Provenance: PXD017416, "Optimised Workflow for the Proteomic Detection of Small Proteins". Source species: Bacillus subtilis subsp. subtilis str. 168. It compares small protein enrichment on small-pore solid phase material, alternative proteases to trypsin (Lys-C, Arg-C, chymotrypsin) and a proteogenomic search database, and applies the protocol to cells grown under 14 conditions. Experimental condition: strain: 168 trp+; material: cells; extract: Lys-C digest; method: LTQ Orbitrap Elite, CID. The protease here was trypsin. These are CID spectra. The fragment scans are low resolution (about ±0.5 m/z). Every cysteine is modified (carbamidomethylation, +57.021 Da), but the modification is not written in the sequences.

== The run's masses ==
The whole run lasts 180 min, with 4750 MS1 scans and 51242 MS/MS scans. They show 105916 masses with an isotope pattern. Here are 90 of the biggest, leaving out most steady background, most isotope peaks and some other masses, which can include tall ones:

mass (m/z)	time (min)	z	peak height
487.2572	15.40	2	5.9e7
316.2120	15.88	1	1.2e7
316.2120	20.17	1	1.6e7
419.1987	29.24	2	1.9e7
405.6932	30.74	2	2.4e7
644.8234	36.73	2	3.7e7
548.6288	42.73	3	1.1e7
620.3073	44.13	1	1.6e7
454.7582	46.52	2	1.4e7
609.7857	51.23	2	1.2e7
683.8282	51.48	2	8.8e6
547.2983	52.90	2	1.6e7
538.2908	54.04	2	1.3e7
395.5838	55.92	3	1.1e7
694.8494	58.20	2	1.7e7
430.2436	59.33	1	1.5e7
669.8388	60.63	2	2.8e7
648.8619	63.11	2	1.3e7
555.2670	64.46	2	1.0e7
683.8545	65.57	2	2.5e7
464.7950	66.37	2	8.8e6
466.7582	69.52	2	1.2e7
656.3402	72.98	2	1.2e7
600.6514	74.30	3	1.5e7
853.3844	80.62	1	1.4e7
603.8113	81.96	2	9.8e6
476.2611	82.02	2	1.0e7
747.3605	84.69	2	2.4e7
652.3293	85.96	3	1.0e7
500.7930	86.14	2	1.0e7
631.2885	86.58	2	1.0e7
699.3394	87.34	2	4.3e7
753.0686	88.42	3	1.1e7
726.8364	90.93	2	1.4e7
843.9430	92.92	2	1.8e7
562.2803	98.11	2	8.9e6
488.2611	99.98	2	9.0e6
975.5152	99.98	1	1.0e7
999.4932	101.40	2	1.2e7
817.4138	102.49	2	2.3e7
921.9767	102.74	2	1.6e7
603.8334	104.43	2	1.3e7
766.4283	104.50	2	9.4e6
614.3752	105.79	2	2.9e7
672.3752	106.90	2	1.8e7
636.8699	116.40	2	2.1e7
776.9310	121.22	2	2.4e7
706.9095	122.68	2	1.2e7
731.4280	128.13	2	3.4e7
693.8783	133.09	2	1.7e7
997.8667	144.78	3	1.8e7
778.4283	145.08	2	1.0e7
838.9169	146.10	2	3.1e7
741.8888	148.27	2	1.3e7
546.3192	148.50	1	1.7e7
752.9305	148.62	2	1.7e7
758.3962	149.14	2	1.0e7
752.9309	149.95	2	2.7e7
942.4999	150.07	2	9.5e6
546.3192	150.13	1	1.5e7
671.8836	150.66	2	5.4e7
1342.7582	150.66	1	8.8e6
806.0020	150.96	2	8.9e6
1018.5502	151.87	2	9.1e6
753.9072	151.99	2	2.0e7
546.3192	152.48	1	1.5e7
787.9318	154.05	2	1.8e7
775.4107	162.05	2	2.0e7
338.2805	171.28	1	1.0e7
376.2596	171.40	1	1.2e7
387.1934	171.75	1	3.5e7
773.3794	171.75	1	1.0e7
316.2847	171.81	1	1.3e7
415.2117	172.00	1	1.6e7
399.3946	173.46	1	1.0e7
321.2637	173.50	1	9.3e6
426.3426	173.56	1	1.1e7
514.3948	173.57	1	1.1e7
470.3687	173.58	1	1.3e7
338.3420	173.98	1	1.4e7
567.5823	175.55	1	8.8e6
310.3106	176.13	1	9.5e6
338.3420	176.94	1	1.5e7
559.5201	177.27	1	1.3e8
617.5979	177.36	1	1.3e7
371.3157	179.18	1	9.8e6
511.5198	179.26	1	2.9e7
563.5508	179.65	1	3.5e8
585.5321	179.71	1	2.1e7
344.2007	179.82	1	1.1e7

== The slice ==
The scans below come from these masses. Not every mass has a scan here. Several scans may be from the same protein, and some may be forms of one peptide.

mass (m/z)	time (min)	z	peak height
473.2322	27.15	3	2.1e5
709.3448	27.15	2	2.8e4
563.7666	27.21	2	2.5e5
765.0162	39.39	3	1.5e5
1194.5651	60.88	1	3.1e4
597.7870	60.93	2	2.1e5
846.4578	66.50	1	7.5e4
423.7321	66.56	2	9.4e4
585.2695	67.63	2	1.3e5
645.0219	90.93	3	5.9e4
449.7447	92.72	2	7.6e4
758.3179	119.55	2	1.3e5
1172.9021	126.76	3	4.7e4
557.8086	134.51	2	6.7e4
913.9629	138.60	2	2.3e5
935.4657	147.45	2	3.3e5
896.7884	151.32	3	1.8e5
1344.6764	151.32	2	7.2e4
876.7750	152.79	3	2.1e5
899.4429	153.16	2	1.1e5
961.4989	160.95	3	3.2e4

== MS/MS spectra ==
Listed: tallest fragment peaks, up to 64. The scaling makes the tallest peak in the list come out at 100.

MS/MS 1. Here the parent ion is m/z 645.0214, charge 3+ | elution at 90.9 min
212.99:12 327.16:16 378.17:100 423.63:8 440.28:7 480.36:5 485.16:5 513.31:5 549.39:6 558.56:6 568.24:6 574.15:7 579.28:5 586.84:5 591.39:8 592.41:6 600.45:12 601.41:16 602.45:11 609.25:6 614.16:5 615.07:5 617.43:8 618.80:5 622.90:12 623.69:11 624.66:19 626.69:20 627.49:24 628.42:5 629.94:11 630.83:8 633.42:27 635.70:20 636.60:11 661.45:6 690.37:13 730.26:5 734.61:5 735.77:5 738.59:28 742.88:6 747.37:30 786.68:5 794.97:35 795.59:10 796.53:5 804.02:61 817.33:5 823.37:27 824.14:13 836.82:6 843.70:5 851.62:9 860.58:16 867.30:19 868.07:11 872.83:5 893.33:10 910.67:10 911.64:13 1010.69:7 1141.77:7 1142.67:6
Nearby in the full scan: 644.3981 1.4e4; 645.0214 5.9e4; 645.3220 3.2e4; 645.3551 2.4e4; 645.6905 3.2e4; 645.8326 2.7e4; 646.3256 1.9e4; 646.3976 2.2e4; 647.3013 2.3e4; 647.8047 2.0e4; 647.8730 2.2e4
Annotation:
327.16 → b3
440.28 → b4
591.39 → y11++
601.41 → b11++
629.94 → b12++
690.37 → y13++
738.59 → y14-H2O++
747.37 → y14++
786.68 → b15++
794.97 → y15-H2O++
804.02 → y15++
851.62 → y16-H2O++
860.58 → y16++
Shortlist:
1. [Carbamyl]-GLILNTPHNPTGTVLSQK	fairly high

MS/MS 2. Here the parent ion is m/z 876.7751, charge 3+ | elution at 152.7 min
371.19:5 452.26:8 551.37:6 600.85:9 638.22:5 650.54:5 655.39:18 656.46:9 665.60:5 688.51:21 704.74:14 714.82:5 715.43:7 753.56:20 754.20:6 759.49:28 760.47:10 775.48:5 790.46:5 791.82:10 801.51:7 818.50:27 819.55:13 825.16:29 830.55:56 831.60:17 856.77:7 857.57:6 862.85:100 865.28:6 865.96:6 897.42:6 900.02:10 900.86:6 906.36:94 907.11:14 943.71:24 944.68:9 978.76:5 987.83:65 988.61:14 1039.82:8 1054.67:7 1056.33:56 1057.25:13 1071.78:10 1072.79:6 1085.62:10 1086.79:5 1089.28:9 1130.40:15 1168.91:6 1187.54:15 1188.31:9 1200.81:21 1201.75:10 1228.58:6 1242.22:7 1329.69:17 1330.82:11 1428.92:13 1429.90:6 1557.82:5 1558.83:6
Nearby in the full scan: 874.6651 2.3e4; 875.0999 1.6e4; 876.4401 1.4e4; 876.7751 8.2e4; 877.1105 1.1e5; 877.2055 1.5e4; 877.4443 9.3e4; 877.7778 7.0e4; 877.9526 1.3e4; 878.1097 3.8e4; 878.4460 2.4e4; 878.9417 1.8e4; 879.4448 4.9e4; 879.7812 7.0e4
Annotation:
371.19 → b3
452.26 → y4
551.37 → y5
600.85 → y11++ or b10++
650.54 → y12++
655.39 → b5
656.46 → b5 M+1
665.60 → b11++
688.51 → y6
704.74 → y19+++
753.56 → y20+++
759.49 → y7
760.47 → y7 M+1
790.46 → a6
791.82 → y21+++
818.50 → b6
819.55 → b6 M+1
825.16 → y22+++
830.55 → y8
831.60 → y8 M+1
900.02 → b15++
906.36 → y17++
943.71 → y9
944.68 → y9 M+1
978.76 → y18-H2O++
987.83 → y18++
1039.82 → b18++
1054.67 → y10-NH3
1056.33 → y19++
1071.78 → y10
1072.79 → y10 M+1
1085.62 → b9
1086.79 → b9 M+1
1089.28 → b19++
1187.54 → y21++
1200.81 → y11
1201.75 → y11 M+1
1329.69 → b11
1330.82 → b11 M+1
1428.92 → y13 or b12
1557.82 → b13
1558.83 → b13 M+1
Shortlist:
1. [Carbamyl]-IVDFHYPGLDEVEQLAAHVTGFK	fairly high

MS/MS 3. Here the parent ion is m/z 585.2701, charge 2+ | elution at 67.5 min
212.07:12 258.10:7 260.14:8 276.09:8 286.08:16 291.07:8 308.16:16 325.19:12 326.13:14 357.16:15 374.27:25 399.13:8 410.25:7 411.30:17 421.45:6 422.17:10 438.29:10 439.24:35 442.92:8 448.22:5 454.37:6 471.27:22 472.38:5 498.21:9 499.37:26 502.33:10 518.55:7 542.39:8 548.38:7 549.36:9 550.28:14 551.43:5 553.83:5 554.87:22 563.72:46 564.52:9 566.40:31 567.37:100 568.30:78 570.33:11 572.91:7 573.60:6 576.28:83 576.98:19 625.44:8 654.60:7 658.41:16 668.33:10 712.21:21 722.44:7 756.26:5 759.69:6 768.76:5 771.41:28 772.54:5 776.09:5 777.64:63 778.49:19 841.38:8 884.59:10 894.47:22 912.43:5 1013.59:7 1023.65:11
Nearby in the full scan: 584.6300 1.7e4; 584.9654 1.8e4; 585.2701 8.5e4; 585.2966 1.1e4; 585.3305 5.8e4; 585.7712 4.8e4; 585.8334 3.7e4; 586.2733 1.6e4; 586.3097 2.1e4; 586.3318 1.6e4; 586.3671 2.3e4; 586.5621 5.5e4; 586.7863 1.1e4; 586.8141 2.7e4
Annotation:
276.09 → y2
421.45 → y7++
448.22 → y4
549.36 → y5
576.28 → p-H2O++
712.21 → y6
722.44 → b6
841.38 → y7
894.47 → b8
912.43 → y8
1013.59 → y9
Shortlist:
1. [Carbamyl]-LTAEYTGDEK	medium

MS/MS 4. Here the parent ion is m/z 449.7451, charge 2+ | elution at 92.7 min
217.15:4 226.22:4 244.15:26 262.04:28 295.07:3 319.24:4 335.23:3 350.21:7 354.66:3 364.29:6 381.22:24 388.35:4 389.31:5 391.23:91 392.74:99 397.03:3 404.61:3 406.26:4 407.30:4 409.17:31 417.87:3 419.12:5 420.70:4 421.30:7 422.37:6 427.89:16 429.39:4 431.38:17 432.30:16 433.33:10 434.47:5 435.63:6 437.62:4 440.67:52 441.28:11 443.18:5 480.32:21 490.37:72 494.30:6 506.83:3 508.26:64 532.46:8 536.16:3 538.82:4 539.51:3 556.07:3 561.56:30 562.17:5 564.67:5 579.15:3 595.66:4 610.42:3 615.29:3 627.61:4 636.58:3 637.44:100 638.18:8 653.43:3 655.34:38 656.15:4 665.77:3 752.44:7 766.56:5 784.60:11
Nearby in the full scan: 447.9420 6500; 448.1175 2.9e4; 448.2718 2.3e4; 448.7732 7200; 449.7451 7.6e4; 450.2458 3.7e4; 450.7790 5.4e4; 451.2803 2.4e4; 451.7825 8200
Annotation:
244.15 → y2 or b3-H2O
262.04 → b3
381.22 → a4
391.23 → y3
392.74 → y6++
409.17 → b4
440.67 → p-H2O++
480.32 → a5
490.37 → y4
508.26 → b5
637.44 → y5
655.34 → b6
656.15 → b6 M+1
752.44 → b7
784.60 → y6
Shortlist:
1. GGFFVFPK	high

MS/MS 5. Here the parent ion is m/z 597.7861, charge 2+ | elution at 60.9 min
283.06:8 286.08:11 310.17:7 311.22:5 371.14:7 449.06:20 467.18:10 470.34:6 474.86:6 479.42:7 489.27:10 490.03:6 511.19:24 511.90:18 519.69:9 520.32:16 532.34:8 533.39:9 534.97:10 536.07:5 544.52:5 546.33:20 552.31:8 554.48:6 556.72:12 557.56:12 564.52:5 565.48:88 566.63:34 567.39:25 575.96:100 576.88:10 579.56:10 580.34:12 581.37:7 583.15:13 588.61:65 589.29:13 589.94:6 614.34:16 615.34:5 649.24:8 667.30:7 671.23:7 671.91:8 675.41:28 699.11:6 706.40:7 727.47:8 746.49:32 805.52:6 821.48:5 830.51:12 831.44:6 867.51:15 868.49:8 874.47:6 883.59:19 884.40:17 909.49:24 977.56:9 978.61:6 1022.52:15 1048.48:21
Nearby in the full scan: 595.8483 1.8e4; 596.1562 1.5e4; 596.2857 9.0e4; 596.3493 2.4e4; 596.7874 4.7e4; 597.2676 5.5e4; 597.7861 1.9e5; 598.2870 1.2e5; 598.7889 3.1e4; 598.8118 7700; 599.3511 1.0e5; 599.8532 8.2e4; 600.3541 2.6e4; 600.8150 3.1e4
Annotation:
286.08 → b2
489.27 → y4
511.90 → y9++
520.32 → b4
546.33 → y5
588.61 → p-H2O++
649.24 → b5
675.41 → y6
706.40 → b6
746.49 → y7
821.48 → b7
909.49 → y8
1022.52 → y9
1048.48 → b9
Shortlist:
1. [Carbamyl]-EIYAEGDQVK	fairly high

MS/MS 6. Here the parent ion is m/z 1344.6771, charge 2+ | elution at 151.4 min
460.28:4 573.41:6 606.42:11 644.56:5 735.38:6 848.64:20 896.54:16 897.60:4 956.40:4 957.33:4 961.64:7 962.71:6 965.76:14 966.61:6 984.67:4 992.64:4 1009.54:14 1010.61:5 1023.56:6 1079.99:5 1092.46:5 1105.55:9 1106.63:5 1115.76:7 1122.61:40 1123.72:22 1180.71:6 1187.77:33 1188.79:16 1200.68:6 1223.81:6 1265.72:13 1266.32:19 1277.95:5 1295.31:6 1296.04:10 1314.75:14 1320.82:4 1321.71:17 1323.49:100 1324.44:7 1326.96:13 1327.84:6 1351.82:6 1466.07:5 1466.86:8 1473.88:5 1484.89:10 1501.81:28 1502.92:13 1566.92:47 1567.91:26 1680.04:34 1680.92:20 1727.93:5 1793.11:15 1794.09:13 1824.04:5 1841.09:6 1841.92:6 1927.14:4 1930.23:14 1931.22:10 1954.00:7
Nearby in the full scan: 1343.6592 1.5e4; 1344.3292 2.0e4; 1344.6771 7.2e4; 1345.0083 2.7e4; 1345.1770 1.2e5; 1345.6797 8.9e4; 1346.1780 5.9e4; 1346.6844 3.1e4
Annotation:
460.28 → b4
573.41 → b5
606.42 → y6
644.56 → b6
735.38 → y7
848.64 → y8
896.54 → b8
897.60 → b8 M+1
961.64 → y9
965.76 → y17++
1009.54 → b9
1010.61 → b9 M+1
1122.61 → b10
1123.72 → b10 M+1
1187.77 → y11
1188.79 → y11 M+1
1223.81 → b11
1265.72 → y23++
1320.82 → b12-H2O
1321.71 → b12-NH3
1473.88 → a13
1501.81 → b13
1502.92 → b13 M+1
1566.92 → y14
1567.91 → y14 M+1
1680.04 → y15
1680.92 → y15 M+1
1727.93 → b15
1793.11 → y16
1794.09 → y16 M+1
1841.09 → b16
1841.92 → b16 M+1
1930.23 → y17
1931.22 → y17 M+1
1954.00 → b17
Shortlist:
1. [Carbamyl]-DMAVLADHLITDYPEILETSSIAK	fairly high

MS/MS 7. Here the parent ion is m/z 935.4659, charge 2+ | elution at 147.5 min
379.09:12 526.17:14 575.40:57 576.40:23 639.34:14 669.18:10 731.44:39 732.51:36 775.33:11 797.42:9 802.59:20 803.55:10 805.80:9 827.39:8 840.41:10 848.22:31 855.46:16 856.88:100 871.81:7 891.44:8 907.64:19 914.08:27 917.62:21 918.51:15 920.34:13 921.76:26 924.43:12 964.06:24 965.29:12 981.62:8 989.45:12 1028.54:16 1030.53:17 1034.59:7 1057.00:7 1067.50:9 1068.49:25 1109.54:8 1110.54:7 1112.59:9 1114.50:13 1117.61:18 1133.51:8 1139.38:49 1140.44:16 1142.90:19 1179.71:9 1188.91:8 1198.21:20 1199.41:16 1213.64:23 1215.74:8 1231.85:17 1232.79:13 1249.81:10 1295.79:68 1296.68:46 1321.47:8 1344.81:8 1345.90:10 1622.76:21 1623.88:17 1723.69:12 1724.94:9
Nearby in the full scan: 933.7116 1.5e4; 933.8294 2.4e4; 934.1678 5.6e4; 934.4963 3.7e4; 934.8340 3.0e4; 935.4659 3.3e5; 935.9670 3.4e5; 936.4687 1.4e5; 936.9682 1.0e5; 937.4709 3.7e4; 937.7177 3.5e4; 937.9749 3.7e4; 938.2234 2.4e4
Annotation:
379.09 → b3
526.17 → b4
575.40 → y5
576.40 → y5 M+1
639.34 → b5
731.44 → y7
802.59 → y8
803.55 → y8 M+1
840.41 → b7
856.88 → y16++
1030.53 → y10
1068.49 → b9
1117.61 → y11
1139.38 → b10
1140.44 → b10 M+1
1213.64 → y12-H2O
1231.85 → y12
1232.79 → y12 M+1
1295.79 → b12
1296.68 → b12 M+1
1344.81 → y13
1622.76 → b15
1623.88 → b15 M+1
1723.69 → b16
Shortlist:
1. [Carbamyl]-DYGFLNSDLAGVDLVTK	fairly high

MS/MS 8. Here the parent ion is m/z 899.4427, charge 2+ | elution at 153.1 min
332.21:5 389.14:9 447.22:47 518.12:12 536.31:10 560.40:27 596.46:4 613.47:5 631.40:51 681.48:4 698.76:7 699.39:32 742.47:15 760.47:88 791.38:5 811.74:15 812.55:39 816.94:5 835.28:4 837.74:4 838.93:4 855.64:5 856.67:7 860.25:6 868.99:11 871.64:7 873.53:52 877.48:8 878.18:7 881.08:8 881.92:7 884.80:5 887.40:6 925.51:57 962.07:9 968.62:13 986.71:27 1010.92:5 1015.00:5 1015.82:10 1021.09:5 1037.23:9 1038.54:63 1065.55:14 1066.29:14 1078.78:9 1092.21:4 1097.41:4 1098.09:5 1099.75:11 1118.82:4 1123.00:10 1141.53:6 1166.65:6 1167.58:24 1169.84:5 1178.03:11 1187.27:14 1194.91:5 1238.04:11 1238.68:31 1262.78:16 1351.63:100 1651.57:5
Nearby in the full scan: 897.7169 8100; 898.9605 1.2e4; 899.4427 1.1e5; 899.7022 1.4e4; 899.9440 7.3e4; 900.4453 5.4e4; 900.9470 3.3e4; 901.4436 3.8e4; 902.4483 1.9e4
Annotation:
332.21 → y3
389.14 → b3-H2O
447.22 → y4
518.12 → b4-H2O
536.31 → b4
560.40 → y5
613.47 → y6-H2O
631.40 → y6
699.39 → b5
742.47 → y7-H2O
760.47 → y7
812.55 → y14++ or b6
855.64 → y8-H2O
856.67 → y8-NH3
873.53 → y8
925.51 → b7
968.62 → y9-H2O
986.71 → y9
1038.54 → b8
1099.75 → y10
1167.58 → b9
1238.68 → b10
1262.78 → y11
1351.63 → b11
Shortlist:
1. [Carbamyl]-MMTEYLLLEAIDQGK	fairly high

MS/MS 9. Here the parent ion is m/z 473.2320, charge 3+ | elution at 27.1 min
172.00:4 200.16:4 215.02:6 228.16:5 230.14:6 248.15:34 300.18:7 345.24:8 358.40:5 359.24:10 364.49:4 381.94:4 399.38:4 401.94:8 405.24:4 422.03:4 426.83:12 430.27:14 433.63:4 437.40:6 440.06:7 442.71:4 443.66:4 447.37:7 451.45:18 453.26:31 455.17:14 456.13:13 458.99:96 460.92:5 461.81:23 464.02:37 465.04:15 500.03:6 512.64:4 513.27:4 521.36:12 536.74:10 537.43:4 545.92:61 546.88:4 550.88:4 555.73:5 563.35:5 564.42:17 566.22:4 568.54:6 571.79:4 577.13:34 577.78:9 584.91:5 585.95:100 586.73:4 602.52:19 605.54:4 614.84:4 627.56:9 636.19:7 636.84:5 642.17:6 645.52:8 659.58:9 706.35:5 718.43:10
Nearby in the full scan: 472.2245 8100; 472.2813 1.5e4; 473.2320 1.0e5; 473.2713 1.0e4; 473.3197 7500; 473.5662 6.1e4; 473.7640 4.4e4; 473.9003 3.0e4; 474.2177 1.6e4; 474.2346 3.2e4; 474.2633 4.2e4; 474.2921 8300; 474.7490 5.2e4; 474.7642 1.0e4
Annotation:
215.02 → b2
248.15 → y2
300.18 → a3
359.24 → y3-H2O
401.94 → y10+++
426.83 → y7++
464.02 → b8++
521.36 → b9++
536.74 → y9-H2O++
545.92 → y9++
566.22 → b5
585.95 → b10++
602.52 → y10++
627.56 → b11-H2O++
659.58 → y11++
Shortlist:
1. [Carbamyl]-GNLHTGRFDETK	fairly high

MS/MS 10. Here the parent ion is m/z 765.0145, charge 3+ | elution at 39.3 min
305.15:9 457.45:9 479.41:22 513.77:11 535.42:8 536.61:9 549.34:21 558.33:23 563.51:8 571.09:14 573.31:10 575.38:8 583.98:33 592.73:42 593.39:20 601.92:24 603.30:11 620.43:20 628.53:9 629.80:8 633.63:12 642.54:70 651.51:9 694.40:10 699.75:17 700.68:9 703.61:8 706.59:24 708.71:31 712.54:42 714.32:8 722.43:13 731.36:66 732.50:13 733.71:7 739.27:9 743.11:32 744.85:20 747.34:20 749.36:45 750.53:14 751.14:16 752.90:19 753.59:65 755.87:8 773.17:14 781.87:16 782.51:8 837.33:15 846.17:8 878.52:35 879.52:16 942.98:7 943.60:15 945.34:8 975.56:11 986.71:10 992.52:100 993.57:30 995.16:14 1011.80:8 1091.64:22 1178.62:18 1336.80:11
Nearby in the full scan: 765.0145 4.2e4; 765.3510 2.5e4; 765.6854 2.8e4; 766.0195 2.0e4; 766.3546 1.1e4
Annotation:
305.15 → y3
479.41 → b8++
549.34 → b10-H2O++
558.33 → b10++
575.38 → a5
592.73 → b11-H2O++
601.92 → b11++
603.30 → b5
620.43 → y6
642.54 → b12-H2O++
651.51 → b12++
708.71 → b13++
712.54 → y20+++
714.32 → b6-NH3
731.36 → b6
732.50 → b6 M+1
749.36 → y7
750.53 → y7 M+1
773.17 → b14++ or y15-H2O++
781.87 → y15++
846.17 → y16++
878.52 → y8
879.52 → y8 M+1
942.98 → y18++
945.34 → b17++
975.56 → y9-NH3
992.52 → y9
993.57 → y9 M+1
995.16 → b18++
1011.80 → y19++
1091.64 → y10
1178.62 → y11
1336.80 → y13
Shortlist:
1. [Carbamyl]-DLHGHQPEGTSVNEESEVSAK	medium

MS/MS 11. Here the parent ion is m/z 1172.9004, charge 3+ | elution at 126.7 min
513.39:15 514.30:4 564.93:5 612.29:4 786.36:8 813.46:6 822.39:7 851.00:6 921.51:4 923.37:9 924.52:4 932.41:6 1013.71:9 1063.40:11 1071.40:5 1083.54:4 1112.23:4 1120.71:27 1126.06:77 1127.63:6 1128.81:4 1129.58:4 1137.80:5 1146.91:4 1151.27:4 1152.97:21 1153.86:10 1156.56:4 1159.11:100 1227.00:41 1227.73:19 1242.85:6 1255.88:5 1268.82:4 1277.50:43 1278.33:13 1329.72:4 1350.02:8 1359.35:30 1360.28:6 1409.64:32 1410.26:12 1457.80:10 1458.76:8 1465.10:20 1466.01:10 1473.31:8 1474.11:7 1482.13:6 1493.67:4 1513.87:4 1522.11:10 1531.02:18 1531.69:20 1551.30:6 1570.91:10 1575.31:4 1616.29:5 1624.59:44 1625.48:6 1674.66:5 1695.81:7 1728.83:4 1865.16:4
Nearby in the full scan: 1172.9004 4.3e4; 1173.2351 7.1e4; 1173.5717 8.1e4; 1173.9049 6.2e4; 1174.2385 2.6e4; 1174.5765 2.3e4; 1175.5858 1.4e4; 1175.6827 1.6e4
Annotation:
513.39 → y4
514.30 → y4 M+1
813.46 → y7
1013.71 → y9
1063.40 → y18++
1120.71 → y19++
1127.63 → y10
1128.81 → y10 M+1
1227.00 → y21++
1242.85 → y11
1277.50 → y22++ or b10
1350.02 → y23-H2O++ or y23-NH3++
1409.64 → y24++
1457.80 → y13
1458.76 → y13 M+1
1473.31 → y25++
1493.67 → b25-H2O++
1531.02 → y26++
1551.30 → b26++
1570.91 → y14
Shortlist:
1. [Carbamyl]-VKWDQTYTPDDYVYEISQDNSLSNVPLRK	fairly high

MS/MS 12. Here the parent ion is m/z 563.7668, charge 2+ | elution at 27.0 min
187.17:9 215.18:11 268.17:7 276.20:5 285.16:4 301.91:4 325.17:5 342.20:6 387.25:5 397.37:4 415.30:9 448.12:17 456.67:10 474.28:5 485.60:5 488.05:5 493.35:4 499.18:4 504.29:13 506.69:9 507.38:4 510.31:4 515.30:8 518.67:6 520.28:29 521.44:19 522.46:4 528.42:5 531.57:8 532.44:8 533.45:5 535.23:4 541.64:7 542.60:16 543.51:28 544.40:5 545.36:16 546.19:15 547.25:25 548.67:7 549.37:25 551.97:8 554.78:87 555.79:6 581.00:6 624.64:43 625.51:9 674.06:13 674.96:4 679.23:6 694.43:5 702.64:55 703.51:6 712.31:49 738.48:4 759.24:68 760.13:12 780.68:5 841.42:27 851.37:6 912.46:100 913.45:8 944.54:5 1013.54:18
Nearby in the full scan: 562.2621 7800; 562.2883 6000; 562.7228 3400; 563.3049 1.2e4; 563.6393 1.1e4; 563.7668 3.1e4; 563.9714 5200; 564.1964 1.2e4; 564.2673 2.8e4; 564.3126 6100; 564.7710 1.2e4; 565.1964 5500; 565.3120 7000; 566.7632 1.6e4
Annotation:
187.17 → a2
215.18 → b2
268.17 → b3-H2O
276.20 → y2
387.25 → a4
397.37 → b4-H2O
415.30 → b4
448.12 → y4
456.67 → y8++
507.38 → y9++
549.37 → y5
554.78 → p-H2O++
694.43 → y6-H2O
712.31 → y6
841.42 → y7
851.37 → b8
912.46 → y8
913.45 → y8 M+1
1013.54 → y9
Shortlist:
1. LTAEYTGDEK	high

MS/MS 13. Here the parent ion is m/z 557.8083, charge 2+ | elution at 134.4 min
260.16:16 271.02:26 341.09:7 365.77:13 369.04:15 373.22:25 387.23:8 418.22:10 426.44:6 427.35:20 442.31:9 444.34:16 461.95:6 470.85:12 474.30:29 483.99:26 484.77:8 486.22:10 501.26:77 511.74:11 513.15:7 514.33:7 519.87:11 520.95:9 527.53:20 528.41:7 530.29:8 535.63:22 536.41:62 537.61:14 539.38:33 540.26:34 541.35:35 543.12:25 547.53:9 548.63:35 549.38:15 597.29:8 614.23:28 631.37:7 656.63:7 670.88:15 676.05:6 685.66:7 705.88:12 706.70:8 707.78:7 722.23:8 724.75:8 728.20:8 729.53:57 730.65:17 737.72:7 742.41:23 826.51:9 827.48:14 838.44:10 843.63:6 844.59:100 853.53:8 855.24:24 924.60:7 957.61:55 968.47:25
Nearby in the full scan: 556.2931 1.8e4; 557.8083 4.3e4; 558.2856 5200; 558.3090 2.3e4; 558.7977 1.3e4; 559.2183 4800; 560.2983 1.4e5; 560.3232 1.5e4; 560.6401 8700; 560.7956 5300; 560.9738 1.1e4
Annotation:
260.16 → y2
271.02 → b2
369.04 → b3-NH3
373.22 → y3
444.34 → y4
483.99 → b4-NH3
501.26 → y5
548.63 → p-H2O++
614.23 → b5 or y6
729.53 → y7
730.65 → y7 M+1
742.41 → b7
827.48 → y8-NH3 or a8
838.44 → b8-NH3
844.59 → y8
855.24 → b8
957.61 → y9
968.47 → b9
Shortlist:
1. [Carbamyl]-NIDDLGALLK	medium

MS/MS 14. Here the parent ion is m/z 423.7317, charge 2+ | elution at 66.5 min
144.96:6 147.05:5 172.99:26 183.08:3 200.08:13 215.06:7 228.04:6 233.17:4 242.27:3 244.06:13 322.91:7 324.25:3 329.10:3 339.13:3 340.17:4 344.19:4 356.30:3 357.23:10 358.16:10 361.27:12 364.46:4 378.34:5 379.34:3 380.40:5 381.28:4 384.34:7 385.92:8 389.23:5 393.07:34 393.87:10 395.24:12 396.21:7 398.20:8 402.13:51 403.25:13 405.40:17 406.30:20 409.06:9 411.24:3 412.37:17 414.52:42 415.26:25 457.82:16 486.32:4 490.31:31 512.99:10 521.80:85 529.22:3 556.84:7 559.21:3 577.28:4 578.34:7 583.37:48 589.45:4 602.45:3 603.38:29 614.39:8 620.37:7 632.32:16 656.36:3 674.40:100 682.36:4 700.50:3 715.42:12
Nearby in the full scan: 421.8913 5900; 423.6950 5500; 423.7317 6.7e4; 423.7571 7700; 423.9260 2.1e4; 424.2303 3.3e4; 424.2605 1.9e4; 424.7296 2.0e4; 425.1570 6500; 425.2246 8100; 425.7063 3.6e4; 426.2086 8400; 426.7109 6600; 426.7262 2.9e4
Annotation:
147.05 → y1
172.99 → b1
242.27 → y2-H2O
244.06 → b2
339.13 → b3-H2O
344.19 → y3-NH3
357.23 → b3
361.27 → y3
414.52 → p-H2O++
486.32 → b4
490.31 → y4
603.38 → y5
656.36 → y6-H2O
674.40 → y6
682.36 → b6-H2O
700.50 → b6
Shortlist:
1. [Carbamyl]-EALETLK	fairly high

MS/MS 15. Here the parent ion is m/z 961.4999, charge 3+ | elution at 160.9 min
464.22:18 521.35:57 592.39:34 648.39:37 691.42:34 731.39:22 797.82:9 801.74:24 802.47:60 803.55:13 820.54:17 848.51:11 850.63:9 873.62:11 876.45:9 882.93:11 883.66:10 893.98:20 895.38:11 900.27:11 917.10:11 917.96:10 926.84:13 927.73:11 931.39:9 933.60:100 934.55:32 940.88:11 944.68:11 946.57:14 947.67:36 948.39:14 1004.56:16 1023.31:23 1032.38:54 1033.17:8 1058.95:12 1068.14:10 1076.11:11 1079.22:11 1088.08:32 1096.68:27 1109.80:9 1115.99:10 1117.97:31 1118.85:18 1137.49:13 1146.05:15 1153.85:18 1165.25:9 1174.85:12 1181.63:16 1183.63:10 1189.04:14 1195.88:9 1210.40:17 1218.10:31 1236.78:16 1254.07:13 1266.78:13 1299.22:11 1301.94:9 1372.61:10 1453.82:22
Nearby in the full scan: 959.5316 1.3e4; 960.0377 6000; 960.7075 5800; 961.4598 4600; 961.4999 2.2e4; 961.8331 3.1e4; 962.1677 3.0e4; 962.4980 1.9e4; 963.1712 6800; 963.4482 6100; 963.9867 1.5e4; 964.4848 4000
Annotation:
464.22 → y4
521.35 → y5
592.39 → y6
648.39 → b5
691.42 → y7
731.39 → b6-H2O
802.47 → b7-H2O
803.55 → b7-H2O M+1
820.54 → b7
850.63 → y18++
883.66 → b17++
893.98 → y19++
933.60 → y9 or b8
1004.56 → y10
1023.31 → y21-H2O++
1032.38 → y21++
1096.68 → b9 or b21++
1117.97 → y23++
1153.85 → y24++
1181.63 → b23++
1183.63 → b10
1210.40 → b24++
1218.10 → y25++
1236.78 → b11-H2O
1254.07 → b25++
1299.22 → y26++
1301.94 → y13
Shortlist:
1. [Carbamyl]-ELYQATAIYSANAAAIAIAEIVAGSETK	fairly high

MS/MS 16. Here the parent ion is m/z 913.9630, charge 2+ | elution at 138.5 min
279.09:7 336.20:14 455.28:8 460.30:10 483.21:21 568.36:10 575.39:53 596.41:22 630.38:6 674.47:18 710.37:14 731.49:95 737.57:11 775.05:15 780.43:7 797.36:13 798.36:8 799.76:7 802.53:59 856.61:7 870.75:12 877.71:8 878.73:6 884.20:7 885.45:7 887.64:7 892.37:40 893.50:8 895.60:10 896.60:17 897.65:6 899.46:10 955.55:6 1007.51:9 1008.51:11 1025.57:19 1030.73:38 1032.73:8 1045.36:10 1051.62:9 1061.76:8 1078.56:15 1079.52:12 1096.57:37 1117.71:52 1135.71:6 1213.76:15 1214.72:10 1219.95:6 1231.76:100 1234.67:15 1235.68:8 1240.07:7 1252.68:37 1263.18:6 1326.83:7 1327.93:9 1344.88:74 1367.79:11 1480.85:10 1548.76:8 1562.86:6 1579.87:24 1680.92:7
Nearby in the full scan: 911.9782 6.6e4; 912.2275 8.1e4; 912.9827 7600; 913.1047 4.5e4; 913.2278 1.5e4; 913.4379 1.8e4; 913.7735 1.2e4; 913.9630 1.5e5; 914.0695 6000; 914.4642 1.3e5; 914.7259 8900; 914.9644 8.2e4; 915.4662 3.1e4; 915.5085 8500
Against scan 7, this peptide measures about 43.01 Da lighter. The peaks in common include scan 7's y5, y7, y8, y10, y11, y12, y13 and y16++. Moved by the same mass: that scan's b3 to 336.20, b4 to 483.21, b5 to 596.41, b7 to 797.36, b9 to 1025.57.
Annotation:
279.09 → b2
336.20 → b3
455.28 → a4
460.30 → y4
483.21 → b4
568.36 → a5
575.39 → y5
596.41 → b5
674.47 → y6
710.37 → b6
731.49 → y7
737.57 → y14-H2O++
775.05 → y15++
780.43 → b7-NH3
797.36 → b7
798.36 → b7 M+1
802.53 → y8
856.61 → y16++
1007.51 → b9-H2O
1008.51 → b9-NH3
1025.57 → b9
1030.73 → y10
1078.56 → b10-H2O
1096.57 → b10
1117.71 → y11
1135.71 → b11-H2O
1213.76 → y12-H2O
1231.76 → y12
1234.67 → b12-H2O
1252.68 → b12
1326.83 → y13-H2O
1344.88 → y13
1367.79 → b13
1480.85 → b14
1548.76 → y15
1562.86 → b15-NH3
1579.87 → b15
1680.92 → b16
Shortlist:
1. DYGFLNSDLAGVDLVTK	high

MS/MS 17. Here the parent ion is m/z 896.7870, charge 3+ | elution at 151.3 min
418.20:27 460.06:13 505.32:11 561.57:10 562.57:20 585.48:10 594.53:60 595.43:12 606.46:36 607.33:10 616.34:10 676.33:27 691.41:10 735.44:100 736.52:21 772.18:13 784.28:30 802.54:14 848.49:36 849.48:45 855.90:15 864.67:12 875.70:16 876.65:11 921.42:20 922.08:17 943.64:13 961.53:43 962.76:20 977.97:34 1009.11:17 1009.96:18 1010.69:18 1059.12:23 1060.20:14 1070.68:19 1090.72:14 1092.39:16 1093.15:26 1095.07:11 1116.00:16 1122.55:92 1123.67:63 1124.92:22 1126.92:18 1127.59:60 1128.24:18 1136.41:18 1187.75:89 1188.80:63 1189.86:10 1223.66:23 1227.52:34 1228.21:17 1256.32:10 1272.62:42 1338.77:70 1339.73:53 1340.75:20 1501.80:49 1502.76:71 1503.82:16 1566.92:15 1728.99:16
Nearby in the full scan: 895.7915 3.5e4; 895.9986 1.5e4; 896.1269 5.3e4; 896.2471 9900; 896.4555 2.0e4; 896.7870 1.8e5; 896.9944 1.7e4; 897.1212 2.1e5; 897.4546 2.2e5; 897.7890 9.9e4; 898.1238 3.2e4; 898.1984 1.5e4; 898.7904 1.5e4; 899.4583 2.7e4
Annotation:
418.20 → y4
460.06 → b4
505.32 → y5
594.53 → y11++
606.46 → y6
607.33 → y6 M+1
616.34 → a6
676.33 → y12++
735.44 → y7
736.52 → y7 M+1
784.28 → y14++
848.49 → y8
864.67 → b15++
921.42 → b16++
943.64 → y9-H2O
961.53 → y9
977.97 → b17++
1090.72 → y10
1092.39 → b19++
1122.55 → b10
1123.67 → b10 M+1
1136.41 → b20++
1187.75 → y11
1188.80 → y11 M+1
1223.66 → b11
1338.77 → b12
1339.73 → b12 M+1
1501.80 → b13
1566.92 → y14
Shortlist:
1. [Carbamyl]-DMAVLADHLITDYPEILETSSIAK	low

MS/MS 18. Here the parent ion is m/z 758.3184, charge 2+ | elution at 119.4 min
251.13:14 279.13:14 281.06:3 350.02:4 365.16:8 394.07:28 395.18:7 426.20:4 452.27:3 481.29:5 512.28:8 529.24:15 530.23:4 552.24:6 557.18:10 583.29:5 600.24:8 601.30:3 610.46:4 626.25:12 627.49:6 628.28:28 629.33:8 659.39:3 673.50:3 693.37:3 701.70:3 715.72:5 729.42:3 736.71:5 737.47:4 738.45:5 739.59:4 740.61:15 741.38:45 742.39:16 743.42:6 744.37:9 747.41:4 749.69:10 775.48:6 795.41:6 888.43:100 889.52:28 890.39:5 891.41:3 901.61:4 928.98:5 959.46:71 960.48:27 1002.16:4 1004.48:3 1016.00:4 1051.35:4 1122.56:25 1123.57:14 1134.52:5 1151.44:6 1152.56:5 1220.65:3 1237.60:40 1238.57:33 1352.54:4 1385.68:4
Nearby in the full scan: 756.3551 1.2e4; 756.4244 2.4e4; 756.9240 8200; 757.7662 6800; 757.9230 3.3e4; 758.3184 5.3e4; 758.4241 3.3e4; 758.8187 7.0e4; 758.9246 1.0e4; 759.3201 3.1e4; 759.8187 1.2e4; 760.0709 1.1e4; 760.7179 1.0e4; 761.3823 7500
Annotation:
251.13 → a2
279.13 → b2
365.16 → y3
394.07 → b3
395.18 → b3 M+1
512.28 → y4
529.24 → a4
557.18 → b4
600.24 → a5
626.25 → y5
628.28 → b5
629.33 → b5 M+1
741.38 → y6
742.39 → y6 M+1
747.41 → a6
775.48 → b6
888.43 → y7
889.52 → y7 M+1
890.39 → b7
891.41 → b7 M+1
959.46 → y8
960.48 → y8 M+1
1004.48 → b8
1122.56 → y9
1123.57 → y9 M+1
1134.52 → b9-NH3
1151.44 → b9
1152.56 → b9 M+1
1237.60 → y10
1352.54 → b11-NH3
Shortlist:
1. MFDYAFDNFSMK	high

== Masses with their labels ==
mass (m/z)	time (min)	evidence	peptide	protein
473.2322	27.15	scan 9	[Carbamyl]-GNLHTGRFDETK	dacA
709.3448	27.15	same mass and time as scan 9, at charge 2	[Carbamyl]-GNLHTGRFDETK	dacA
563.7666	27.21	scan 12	LTAEYTGDEK	dacA
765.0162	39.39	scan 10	[Carbamyl]-DLHGHQPEGTSVNEESEVSAK (uncertain)	dacA, if the peptide is right
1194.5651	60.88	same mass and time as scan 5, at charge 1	[Carbamyl]-EIYAEGDQVK	dacA
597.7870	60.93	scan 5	[Carbamyl]-EIYAEGDQVK	dacA
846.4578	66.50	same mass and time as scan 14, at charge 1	[Carbamyl]-EALETLK	perR
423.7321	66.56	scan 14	[Carbamyl]-EALETLK	perR
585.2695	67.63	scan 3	[Carbamyl]-LTAEYTGDEK (uncertain)	dacA, if the peptide is right
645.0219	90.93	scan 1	[Carbamyl]-GLILNTPHNPTGTVLSQK	yhdR
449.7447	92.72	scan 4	GGFFVFPK	yhdR
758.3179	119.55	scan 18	MFDYAFDNFSMK	dacA
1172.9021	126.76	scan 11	[Carbamyl]-VKWDQTYTPDDYVYEISQDNSLSNVPLRK	dacA
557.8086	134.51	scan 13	[Carbamyl]-NIDDLGALLK (uncertain)	yhdR, if the peptide is right
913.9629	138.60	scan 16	DYGFLNSDLAGVDLVTK	dacA
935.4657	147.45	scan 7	[Carbamyl]-DYGFLNSDLAGVDLVTK	dacA
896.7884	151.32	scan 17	[Carbamyl]-DMAVLADHLITDYPEILETSSIAK (only a guess)	dacA, if the peptide is right
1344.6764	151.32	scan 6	[Carbamyl]-DMAVLADHLITDYPEILETSSIAK	dacA
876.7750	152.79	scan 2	[Carbamyl]-IVDFHYPGLDEVEQLAAHVTGFK	perR
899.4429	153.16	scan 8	[Carbamyl]-MMTEYLLLEAIDQGK	dacA
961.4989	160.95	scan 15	[Carbamyl]-ELYQATAIYSANAAAIAIAEIVAGSETK	dacA

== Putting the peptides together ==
- Scans 1 and 4: 2 peptides of Putative aspartate aminotransferase YhdR (yhdR, O07587). These scans cover residues 171-188 and 327-334 of its 393 residues. Scan 13 may belong here too.
- Scans 2 and 14: 2 peptides of Peroxide operon regulator (perR, P71086). These scans cover residues 8-14 and 102-124 of its 145 residues.
- Scans 5, 6, 7, 8, 9, 11, 12, 15, 16 and 18: 9 peptides of D-alanyl-D-alanine carboxypeptidase DacA (dacA, P08750). These scans cover residues 71-114, 122-149, 199-222, 289-300, 302-323 and 382-408 of its 443 residues. Scans 3, 10 and 17 may belong here too.